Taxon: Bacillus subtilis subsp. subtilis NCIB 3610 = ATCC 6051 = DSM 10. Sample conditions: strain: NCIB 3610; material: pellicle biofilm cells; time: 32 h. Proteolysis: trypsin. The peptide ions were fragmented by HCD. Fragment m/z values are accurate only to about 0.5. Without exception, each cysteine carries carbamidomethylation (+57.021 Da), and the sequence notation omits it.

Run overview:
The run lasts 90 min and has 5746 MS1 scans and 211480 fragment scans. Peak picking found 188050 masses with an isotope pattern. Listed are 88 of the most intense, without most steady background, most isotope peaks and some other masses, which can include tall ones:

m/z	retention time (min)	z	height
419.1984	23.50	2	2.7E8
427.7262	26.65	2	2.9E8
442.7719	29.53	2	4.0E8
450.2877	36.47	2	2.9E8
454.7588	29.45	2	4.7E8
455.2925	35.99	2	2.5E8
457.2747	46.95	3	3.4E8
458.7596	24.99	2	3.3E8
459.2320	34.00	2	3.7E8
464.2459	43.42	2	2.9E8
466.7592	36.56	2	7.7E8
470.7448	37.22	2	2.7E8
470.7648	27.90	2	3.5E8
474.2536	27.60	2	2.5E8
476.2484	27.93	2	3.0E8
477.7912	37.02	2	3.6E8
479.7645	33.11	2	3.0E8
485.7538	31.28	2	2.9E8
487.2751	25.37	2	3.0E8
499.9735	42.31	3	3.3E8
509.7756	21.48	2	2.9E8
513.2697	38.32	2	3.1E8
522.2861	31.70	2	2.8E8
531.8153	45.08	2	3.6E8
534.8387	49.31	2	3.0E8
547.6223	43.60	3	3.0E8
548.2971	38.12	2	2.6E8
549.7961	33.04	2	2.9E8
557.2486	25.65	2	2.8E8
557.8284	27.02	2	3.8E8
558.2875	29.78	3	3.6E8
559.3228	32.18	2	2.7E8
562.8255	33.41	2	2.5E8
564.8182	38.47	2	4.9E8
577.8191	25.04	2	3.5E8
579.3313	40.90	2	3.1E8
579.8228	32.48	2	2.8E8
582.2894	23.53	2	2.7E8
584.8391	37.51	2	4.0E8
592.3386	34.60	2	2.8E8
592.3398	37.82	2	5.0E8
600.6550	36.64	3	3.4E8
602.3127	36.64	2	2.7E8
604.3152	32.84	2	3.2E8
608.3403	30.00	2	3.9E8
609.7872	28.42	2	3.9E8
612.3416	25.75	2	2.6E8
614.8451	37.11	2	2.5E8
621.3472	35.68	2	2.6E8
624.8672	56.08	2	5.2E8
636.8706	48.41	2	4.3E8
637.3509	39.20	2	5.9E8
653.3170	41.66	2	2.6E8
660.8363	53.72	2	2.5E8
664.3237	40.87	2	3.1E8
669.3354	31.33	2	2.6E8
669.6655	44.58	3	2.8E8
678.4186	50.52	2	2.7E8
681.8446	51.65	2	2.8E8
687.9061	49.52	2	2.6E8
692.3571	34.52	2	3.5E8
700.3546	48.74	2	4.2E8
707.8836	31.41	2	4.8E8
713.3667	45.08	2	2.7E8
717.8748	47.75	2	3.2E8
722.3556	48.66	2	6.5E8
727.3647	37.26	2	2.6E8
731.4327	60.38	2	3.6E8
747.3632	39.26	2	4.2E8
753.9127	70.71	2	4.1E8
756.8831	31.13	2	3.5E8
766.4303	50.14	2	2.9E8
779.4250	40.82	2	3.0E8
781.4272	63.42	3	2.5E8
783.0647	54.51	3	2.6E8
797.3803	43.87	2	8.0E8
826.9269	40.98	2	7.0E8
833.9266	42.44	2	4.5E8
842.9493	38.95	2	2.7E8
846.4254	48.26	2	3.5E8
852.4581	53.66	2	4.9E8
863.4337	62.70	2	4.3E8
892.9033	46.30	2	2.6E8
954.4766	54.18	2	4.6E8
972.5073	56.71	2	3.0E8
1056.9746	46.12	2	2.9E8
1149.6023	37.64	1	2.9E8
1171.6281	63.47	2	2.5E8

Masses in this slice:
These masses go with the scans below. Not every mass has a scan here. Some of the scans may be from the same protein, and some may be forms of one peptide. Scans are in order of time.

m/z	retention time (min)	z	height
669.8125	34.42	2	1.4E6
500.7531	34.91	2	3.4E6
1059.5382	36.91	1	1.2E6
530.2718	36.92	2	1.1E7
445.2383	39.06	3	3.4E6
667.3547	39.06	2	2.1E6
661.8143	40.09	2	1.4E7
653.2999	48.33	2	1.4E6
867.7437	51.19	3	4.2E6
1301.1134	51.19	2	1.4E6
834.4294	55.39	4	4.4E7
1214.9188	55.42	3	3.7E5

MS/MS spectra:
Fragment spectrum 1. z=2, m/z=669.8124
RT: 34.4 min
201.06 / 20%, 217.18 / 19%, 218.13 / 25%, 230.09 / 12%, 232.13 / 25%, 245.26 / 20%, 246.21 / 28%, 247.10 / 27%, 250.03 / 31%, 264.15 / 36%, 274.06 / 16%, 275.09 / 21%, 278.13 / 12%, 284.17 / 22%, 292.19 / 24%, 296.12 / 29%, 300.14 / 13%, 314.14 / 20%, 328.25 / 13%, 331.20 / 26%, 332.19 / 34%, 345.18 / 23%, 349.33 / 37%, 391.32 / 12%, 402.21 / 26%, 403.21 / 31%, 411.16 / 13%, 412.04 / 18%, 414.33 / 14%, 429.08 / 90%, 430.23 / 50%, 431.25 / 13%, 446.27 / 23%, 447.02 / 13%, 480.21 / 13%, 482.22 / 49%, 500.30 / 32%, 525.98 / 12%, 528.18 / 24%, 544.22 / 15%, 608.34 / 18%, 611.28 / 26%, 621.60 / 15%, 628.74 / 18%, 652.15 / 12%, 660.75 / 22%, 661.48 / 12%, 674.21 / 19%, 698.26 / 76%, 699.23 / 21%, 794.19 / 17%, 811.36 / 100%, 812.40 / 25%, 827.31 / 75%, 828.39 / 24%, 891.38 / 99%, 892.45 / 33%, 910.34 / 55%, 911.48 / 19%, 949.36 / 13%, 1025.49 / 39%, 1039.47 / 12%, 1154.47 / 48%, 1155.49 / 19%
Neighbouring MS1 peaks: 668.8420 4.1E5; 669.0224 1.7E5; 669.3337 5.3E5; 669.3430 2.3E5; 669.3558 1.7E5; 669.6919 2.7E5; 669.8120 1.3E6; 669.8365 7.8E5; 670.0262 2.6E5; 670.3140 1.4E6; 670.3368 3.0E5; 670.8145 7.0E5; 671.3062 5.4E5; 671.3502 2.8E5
Fragment annotation: 218.13 [y2] | 480.21 [y4] | 608.34 [y5] | 794.19 [y6] | 891.38 [y7] | 446.27 [y7 2+] | 292.19 [b2] | 349.33 [b3] | 201.06 [y2-NH3] | 274.06 [b2-H2O] | 275.09 [b2-NH3] | 331.20 [b3-H2O] | 332.19 [b3-NH3] | 528.18 [b5-NH3] | 264.15 [a2] | 660.75 [precursor-H2O 2+] | 892.45 [y7 iso1]
Peptide: QYGVPWQM(ox)DAK, 99%
Protein: Uncharacterized ABC transporter extracellular-binding protein YurO (yurO, O32156)

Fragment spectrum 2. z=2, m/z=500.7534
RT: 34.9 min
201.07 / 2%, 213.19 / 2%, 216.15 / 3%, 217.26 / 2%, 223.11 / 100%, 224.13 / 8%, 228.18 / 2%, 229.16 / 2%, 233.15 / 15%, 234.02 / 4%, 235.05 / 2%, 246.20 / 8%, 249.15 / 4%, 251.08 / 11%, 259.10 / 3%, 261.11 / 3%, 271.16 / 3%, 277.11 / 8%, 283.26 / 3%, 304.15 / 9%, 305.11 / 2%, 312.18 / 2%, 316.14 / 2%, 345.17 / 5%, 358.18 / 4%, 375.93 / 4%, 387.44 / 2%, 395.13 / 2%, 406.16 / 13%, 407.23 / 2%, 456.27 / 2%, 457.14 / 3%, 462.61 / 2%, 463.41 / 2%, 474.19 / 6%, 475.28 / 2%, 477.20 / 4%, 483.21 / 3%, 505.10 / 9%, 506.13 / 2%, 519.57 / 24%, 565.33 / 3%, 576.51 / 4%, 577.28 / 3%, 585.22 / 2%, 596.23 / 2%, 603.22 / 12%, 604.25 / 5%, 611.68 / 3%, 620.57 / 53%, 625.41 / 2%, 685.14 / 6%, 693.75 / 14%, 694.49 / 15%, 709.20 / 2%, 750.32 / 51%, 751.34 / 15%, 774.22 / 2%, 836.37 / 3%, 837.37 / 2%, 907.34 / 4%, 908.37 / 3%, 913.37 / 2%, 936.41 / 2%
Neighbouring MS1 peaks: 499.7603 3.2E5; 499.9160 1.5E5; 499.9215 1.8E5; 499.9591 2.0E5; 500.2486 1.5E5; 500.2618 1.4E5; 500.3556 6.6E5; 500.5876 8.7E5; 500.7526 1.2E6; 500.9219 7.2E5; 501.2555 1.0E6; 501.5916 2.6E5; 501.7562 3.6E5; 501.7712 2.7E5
Fragment annotation: 246.20 [y2] | 345.17 [y3] | 474.19 [y4] | 603.22 [y5] | 750.32 [y6] | 251.08 [b2] | 233.15 [b2-H2O] | 836.37 [b7-H2O] | 223.11 [a2] | 475.28 [y4 iso1] | 604.25 [y5 iso1] | 751.34 [y6 iso1] | 837.37 [b7-H2O iso1]
Peptide: SYFEEVVK, 99%
Protein: Uncharacterized ABC transporter extracellular-binding protein YurO (yurO, O32156)

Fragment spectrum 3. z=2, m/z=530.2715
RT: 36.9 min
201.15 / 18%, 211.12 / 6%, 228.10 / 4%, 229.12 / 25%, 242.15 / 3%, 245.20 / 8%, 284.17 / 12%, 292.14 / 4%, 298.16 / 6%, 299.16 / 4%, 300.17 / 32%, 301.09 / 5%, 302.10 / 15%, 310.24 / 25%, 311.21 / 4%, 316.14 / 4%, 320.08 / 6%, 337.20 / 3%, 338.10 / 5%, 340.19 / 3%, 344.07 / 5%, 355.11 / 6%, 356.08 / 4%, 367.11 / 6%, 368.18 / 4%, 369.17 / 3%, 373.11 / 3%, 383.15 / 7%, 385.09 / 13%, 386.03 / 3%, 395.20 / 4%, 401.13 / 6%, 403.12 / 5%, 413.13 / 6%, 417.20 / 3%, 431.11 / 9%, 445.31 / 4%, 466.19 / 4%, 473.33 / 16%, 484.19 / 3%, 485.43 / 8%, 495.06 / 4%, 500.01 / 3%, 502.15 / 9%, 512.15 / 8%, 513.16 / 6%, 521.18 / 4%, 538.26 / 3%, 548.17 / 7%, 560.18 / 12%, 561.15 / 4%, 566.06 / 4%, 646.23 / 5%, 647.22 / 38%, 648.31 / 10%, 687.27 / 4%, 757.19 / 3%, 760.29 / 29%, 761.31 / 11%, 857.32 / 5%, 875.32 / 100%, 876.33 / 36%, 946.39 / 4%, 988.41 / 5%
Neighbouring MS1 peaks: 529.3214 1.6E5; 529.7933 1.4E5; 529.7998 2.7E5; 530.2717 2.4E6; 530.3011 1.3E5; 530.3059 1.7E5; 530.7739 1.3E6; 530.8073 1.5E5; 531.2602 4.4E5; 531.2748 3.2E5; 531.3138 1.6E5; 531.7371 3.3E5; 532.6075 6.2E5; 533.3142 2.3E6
Fragment annotation: 310.24 [y2] | 473.33 [y3] | 560.18 [y4] | 647.22 [y5] | 760.29 [y6] | 875.32 [y7] | 988.41 [y8] | 300.17 [b3] | 413.13 [b4] | 292.14 [y2-H2O] | 857.32 [y7-H2O] | 395.20 [b4-H2O] | 561.15 [y4 iso1] | 648.31 [y5 iso1] | 761.31 [y6 iso1] | 876.33 [y7 iso1]
Peptide: ALDLSSYYK, 99%
Protein: Uncharacterized ABC transporter extracellular-binding protein YurO (yurO, O32156)

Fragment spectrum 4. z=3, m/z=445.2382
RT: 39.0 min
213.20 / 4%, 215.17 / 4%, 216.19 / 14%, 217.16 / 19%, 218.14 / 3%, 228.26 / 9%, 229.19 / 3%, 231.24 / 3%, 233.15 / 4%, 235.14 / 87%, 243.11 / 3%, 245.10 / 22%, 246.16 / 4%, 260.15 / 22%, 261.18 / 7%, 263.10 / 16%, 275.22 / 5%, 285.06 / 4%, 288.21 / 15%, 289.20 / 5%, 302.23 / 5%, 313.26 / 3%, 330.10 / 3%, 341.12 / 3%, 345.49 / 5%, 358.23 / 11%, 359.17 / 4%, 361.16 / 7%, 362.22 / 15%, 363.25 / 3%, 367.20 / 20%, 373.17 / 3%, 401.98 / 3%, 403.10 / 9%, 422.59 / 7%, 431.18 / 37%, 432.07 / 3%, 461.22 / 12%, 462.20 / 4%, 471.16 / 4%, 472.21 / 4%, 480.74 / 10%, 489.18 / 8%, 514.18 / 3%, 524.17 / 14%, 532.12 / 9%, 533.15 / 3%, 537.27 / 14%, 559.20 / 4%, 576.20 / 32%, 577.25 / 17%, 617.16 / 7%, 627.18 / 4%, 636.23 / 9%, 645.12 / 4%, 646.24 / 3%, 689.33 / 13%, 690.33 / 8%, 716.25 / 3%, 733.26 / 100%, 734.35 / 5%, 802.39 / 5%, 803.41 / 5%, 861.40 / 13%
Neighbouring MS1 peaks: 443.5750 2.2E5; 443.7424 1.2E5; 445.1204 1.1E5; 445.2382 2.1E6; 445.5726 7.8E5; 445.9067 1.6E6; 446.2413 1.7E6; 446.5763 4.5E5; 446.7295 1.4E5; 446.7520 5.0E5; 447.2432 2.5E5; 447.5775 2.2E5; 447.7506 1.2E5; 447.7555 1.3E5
Fragment annotation: 275.22 [y2] | 362.22 [y3] | 461.22 [y4] | 576.20 [y5] | 689.33 [y6] | 802.39 [y7] | 524.17 [y9 2+] | 403.10 [b3] | 532.12 [b4] | 645.12 [b5] | 627.18 [b5-H2O] | 260.15 [a2] | 363.25 [y3 iso1] | 462.20 [y4 iso1] | 533.15 [b4 iso1]
Peptide: TWDELIDVSKK, 99%
Protein: Uncharacterized ABC transporter extracellular-binding protein YurO (yurO, O32156)

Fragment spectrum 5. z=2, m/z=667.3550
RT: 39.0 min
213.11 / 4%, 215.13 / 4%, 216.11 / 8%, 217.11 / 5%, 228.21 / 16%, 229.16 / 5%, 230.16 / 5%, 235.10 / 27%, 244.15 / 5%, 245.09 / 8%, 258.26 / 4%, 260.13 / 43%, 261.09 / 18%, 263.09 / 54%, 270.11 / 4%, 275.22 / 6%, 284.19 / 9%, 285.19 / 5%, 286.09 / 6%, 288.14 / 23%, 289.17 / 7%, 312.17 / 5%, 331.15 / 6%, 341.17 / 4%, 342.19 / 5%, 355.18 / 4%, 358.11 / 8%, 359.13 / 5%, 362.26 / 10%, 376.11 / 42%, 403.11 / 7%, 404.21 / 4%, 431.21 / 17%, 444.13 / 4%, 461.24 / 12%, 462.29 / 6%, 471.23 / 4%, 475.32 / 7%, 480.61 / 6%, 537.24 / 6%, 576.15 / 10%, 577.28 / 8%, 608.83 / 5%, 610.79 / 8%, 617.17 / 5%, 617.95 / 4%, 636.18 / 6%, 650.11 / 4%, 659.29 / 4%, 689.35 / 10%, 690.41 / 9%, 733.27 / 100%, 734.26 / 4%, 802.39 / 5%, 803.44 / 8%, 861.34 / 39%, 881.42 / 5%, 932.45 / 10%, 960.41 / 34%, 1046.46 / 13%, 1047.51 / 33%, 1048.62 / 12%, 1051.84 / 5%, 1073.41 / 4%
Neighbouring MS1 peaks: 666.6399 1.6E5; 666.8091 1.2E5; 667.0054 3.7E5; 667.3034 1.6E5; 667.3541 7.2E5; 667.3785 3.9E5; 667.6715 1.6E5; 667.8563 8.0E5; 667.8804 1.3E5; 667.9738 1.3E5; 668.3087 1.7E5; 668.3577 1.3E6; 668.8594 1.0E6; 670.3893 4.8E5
Same neutral mass as scan 4, at another charge and at about the same time. The peaks in common include that scan's b3, y2, y3, y4, y5, y6 and y7.
Fragment annotation: 275.22 [y2] | 362.26 [y3] | 461.24 [y4] | 576.15 [y5] | 689.35 [y6] | 802.39 [y7] | 1046.46 [y9] | 288.14 [b2] | 403.11 [b3] | 444.13 [y4-NH3] | 270.11 [b2-H2O] | 260.13 [a2]
Peptide: TWDELIDVSKK, 99%
Protein: Uncharacterized ABC transporter extracellular-binding protein YurO (yurO, O32156)

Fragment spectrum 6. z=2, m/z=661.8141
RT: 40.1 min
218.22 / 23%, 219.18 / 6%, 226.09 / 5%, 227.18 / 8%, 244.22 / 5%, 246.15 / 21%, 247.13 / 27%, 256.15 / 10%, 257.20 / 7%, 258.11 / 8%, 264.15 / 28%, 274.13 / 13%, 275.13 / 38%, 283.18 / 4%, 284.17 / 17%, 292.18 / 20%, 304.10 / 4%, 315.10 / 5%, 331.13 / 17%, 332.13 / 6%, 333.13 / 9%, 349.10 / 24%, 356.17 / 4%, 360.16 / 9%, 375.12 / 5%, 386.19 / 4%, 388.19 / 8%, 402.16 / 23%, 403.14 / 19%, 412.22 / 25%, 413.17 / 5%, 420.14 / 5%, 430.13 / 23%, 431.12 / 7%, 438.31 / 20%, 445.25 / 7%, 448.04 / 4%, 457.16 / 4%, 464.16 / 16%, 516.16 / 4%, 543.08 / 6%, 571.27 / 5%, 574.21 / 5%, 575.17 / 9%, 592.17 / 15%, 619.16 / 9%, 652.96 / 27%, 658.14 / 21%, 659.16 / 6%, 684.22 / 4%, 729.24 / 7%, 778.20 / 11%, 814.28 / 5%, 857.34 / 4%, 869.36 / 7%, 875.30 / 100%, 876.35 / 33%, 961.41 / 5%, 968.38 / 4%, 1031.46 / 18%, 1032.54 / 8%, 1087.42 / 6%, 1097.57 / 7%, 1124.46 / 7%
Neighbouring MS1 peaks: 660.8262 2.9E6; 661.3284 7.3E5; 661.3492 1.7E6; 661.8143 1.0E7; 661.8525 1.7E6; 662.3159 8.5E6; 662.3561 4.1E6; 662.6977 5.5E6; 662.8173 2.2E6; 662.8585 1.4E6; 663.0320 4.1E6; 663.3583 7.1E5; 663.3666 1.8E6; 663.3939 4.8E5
Relative to scan 1, this peptide measures about 16.00 Da lighter. The peaks in common include scan 1's b2, b3 and y2. Moved by the same mass, divided by the ion's charge: scan 1's y4 to 464.16, y5 to 592.17, y6 to 778.20, y7 to 875.30, y7 2+ to 438.31.
Fragment annotation: 218.22 [y2] | 333.13 [y3] | 464.16 [y4] | 592.17 [y5] | 778.20 [y6] | 875.30 [y7] | 438.31 [y7 2+] | 1031.46 [y9] | 516.16 [y9 2+] | 292.18 [b2] | 349.10 [b3] | 448.04 [b4] | 315.10 [y3-H2O] | 574.21 [y5-H2O] | 575.17 [y5-NH3] | 857.34 [y7-H2O] | 274.13 [b2-H2O] | 275.13 [b2-NH3] | 331.13 [b3-H2O] | 430.13 [b4-H2O] | 1087.42 [b9-H2O] | 264.15 [a2] | 420.14 [a4] | 652.96 [precursor-H2O 2+] | 876.35 [y7 iso1] | 1032.54 [y9 iso1]
Peptide: QYGVPWQMDAK, 99%
Protein: Uncharacterized ABC transporter extracellular-binding protein YurO (yurO, O32156)

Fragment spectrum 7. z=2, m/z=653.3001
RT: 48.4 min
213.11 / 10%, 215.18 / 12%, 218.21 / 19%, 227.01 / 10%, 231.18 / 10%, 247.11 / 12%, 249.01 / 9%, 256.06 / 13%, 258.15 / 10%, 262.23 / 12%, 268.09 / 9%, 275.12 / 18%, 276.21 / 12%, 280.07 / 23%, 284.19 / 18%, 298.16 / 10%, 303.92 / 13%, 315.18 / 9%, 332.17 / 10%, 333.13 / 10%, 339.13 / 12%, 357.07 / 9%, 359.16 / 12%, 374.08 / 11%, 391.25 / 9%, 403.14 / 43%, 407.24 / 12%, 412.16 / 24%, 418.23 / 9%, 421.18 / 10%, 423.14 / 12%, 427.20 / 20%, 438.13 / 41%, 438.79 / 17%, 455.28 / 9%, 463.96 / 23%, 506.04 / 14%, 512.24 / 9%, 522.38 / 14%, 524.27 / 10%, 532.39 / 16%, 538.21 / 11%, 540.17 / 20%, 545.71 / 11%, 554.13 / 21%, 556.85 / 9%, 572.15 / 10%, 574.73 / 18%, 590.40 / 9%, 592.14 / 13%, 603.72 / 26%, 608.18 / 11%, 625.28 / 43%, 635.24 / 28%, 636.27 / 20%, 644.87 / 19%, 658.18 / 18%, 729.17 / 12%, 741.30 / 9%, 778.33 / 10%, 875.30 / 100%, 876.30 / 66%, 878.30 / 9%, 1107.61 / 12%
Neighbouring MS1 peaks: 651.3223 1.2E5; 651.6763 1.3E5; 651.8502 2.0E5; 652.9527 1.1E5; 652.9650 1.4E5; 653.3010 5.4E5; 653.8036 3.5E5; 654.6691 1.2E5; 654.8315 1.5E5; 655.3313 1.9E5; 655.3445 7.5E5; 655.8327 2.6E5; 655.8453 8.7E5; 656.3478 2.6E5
Relative to scan 6, the neutral mass is about 17.03 Da lighter. The peaks in common include scan 6's y2, y5, y6, y7 and y7 2+. Shifted by that mass: that scan's b2 to 275.12, b3 to 332.17.
Fragment annotation: 218.21 [y2] | 592.14 [y5] | 778.33 [y6] | 875.30 [y7] | 438.13 [y7 2+] | 275.12 [b2] | 332.17 [b3] | 258.15 [b2-NH3] | 247.11 [a2] | 403.14 [a4] | 315.18 [b3-NH3 or y3-H2O] | 876.30 [y7 iso1]
Peptide: (pyro)-QYGVPWQMDAK, 99%
Protein: Uncharacterized ABC transporter extracellular-binding protein YurO (yurO, O32156)

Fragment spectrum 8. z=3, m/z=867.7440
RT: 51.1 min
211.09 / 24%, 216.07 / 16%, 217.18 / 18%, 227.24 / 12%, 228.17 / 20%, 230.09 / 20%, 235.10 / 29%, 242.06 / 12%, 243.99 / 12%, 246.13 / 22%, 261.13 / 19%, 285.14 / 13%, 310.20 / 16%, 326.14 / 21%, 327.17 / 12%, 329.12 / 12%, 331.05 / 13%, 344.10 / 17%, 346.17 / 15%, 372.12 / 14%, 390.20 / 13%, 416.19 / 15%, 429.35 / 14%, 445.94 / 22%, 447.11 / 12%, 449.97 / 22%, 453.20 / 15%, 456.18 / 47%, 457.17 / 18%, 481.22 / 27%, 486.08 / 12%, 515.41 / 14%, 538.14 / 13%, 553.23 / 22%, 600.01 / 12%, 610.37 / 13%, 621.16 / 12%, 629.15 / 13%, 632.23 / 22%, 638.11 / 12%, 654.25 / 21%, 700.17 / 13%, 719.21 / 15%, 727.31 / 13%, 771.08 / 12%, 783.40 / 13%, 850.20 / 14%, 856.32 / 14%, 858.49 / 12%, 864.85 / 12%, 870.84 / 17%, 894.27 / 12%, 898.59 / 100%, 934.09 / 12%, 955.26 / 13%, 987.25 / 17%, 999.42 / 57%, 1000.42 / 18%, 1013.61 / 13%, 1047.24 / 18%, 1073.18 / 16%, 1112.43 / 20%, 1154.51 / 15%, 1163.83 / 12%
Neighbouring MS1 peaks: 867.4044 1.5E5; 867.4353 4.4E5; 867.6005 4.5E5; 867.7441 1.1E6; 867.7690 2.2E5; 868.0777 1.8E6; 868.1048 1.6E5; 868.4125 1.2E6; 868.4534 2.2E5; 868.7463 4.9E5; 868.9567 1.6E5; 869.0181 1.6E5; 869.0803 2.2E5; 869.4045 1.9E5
Fragment annotation: 261.13 [y2] | 390.20 [y3] | 553.23 [y4] | 654.25 [y5] | 999.42 [y8] | 1112.43 [y9] | 898.59 [y15 2+] | 230.09 [b2] | 331.05 [b3] | 632.23 [b5] | 719.21 [b6] | 372.12 [y3-H2O] | 1000.42 [y8 iso1]
Peptide: NDTDWSSQLVQSQITPFTYENK, 99%
Protein: Uncharacterized ABC transporter extracellular-binding protein YurO (yurO, O32156)

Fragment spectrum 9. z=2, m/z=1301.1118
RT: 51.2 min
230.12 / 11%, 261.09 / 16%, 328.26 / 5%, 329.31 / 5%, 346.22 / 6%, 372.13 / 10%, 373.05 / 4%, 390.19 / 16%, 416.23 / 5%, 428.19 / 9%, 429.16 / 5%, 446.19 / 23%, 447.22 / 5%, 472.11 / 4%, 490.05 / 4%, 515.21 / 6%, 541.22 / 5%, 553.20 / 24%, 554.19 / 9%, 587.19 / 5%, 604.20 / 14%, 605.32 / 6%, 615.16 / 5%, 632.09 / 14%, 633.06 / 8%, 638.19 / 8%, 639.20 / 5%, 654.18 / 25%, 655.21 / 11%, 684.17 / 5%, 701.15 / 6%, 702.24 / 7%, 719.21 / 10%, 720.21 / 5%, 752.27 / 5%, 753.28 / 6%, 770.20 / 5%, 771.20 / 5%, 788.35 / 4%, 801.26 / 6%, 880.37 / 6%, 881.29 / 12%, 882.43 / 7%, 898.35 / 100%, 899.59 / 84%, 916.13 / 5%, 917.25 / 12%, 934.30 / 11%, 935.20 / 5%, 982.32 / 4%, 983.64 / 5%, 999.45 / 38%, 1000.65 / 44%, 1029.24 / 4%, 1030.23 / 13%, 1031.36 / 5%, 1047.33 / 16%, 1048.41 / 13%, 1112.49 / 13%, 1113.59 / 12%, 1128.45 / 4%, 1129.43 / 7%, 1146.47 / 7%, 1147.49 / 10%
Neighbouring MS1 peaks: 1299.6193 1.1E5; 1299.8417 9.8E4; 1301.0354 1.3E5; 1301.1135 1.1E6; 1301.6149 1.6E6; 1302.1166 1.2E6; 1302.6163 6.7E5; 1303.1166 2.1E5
The same neutral mass as scan 8, in a different charge state and at about the same time. Recurring here: that scan's b5, b6, y2, y3, y4, y5, y8 and y9.
Fragment annotation: 261.09 [y2] | 390.19 [y3] | 553.20 [y4] | 654.18 [y5] | 801.26 [y6] | 898.35 [y7] | 999.45 [y8] | 1112.49 [y9] | 230.12 [b2] | 446.19 [b4] | 632.09 [b5] | 719.21 [b6] | 934.30 [b8] | 1047.33 [b9] | 1146.47 [b10] | 372.13 [y3-H2O] | 880.37 [y7-H2O] | 881.29 [y7-NH3] | 982.32 [y8-NH3] | 428.19 [b4-H2O] | 615.16 [b5-NH3] | 701.15 [b6-H2O] | 702.24 [b6-NH3] | 788.35 [b7-H2O] | 917.25 [b8-NH3] | 1030.23 [b9-NH3] | 1128.45 [b10-H2O] | 1129.43 [b10-NH3] | 604.20 [a5] | 447.22 [b4 iso1] | 554.19 [y4 iso1] | 655.21 [y5 iso1] | 720.21 [b6 iso1] | 882.43 [y7-NH3 iso1] | 935.20 [b8 iso1] | 1031.36 [b9-NH3 iso1] | 1048.41 [b9 iso1]
Peptide: NDTDWSSQLVQSQITPFTYENK, 99%
Protein: Uncharacterized ABC transporter extracellular-binding protein YurO (yurO, O32156)

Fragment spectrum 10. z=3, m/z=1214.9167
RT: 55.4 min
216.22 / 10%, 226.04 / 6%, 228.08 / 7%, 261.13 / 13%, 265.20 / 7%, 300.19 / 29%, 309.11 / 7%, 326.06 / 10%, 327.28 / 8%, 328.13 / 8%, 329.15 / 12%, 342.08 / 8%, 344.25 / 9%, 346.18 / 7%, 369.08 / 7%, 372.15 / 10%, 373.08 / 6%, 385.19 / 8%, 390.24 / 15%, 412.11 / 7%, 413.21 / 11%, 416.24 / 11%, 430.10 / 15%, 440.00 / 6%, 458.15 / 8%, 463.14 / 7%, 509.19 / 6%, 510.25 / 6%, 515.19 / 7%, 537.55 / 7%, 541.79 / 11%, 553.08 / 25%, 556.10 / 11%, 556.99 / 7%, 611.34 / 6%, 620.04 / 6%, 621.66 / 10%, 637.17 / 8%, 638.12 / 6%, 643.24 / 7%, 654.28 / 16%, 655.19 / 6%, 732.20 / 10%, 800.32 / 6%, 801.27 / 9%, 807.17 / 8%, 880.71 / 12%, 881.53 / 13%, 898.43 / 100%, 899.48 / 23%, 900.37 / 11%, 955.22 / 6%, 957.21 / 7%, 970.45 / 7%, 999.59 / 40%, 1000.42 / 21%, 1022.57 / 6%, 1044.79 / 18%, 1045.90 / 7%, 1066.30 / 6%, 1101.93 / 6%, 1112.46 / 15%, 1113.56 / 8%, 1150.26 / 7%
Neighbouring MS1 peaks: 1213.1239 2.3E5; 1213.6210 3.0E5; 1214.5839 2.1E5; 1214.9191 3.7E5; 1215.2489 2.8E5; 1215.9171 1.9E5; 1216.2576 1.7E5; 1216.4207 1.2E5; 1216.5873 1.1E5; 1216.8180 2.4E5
Fragment annotation: 261.13 [y2] | 390.24 [y3] | 553.08 [y4] | 654.28 [y5] | 801.27 [y6] | 898.43 [y7] | 999.59 [y8] | 1112.46 [y9] | 300.19 [b3] | 413.21 [b4] | 880.71 [b15 2+] | 1044.79 [b18 2+] | 372.15 [y3-H2O] | 637.17 [y5-NH3] | 732.20 [b7-H2O] | 385.19 [a4] | 655.19 [y5 iso1] | 899.48 [y7 iso1] | 1000.42 [y8 iso1] | 1113.56 [y9 iso1]
Peptide: ALDLSSYYKNDTDWSSQLVQSQITPFTYENK at M+1, 80% or ALDLSSYYKN(deam)DTDWSSQLVQSQITPFTYENK, 5%
Deamidation and a 13C precursor both add about 1 Da.
Protein: Uncharacterized ABC transporter extracellular-binding protein YurO (yurO, O32156)

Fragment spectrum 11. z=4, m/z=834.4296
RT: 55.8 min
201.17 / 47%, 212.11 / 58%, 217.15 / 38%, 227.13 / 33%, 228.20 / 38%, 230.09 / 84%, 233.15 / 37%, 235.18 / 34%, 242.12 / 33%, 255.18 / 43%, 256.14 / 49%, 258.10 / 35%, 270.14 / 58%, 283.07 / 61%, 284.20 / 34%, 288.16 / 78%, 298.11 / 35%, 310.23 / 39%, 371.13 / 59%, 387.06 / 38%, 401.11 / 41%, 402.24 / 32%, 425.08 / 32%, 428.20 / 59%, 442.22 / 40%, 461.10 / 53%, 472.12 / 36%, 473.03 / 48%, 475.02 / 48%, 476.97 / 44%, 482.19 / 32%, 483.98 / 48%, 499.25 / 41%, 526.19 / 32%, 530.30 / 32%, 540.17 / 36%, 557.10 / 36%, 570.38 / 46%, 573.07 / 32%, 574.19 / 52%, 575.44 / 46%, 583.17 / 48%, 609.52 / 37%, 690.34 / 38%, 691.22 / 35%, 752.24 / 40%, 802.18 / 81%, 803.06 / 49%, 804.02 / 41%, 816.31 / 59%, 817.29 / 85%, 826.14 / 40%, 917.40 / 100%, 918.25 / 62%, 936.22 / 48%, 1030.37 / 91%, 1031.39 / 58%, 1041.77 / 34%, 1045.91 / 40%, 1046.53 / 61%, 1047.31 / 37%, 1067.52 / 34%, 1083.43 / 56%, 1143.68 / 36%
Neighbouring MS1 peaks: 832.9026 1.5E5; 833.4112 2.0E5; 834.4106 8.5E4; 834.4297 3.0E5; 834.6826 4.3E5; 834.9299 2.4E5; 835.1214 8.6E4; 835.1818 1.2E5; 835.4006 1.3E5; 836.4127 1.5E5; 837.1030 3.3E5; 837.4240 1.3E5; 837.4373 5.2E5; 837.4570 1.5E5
Fragment annotation: 310.23 [y2] | 473.03 [y3] | 574.19 [y4] | 917.40 [y8] | 1030.37 [y9] | 1045.91 [y18 2+] | 230.09 [b3] | 918.25 [y8 iso1] | 1031.39 [y9 iso1]
Peptide: AGTATDATIQSLLPHLEKDDILIDGGNTYYK at M+1, 90%
Protein: 6-phosphogluconate dehydrogenase, NADP(+)-dependent, decarboxylating (gndA, P80859)

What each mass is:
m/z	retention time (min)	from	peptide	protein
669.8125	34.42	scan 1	QYGVPWQM(ox)DAK	yurO
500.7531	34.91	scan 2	SYFEEVVK	yurO
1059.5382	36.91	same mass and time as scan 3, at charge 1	ALDLSSYYK	yurO
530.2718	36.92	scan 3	ALDLSSYYK	yurO
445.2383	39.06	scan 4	TWDELIDVSKK	yurO
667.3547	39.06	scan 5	TWDELIDVSKK	yurO
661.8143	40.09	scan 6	QYGVPWQMDAK	yurO
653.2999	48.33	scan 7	(pyro)-QYGVPWQMDAK	yurO
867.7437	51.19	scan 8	NDTDWSSQLVQSQITPFTYENK	yurO
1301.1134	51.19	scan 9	NDTDWSSQLVQSQITPFTYENK	yurO
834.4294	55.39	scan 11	AGTATDATIQSLLPHLEKDDILIDGGNTYYK at M+1	gndA
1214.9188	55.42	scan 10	ALDLSSYYKNDTDWSSQLVQSQITPFTYENK at M+1 (uncertain)	yurO

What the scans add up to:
- Scans 1, 2, 3, 4, 5, 6, 7, 8, 9 and 10: 6 peptides of Uncharacterized ABC transporter extracellular-binding protein YurO (yurO, O32156). These scans cover residues 47-54, 109-150 and 169-179 of its 422 residues.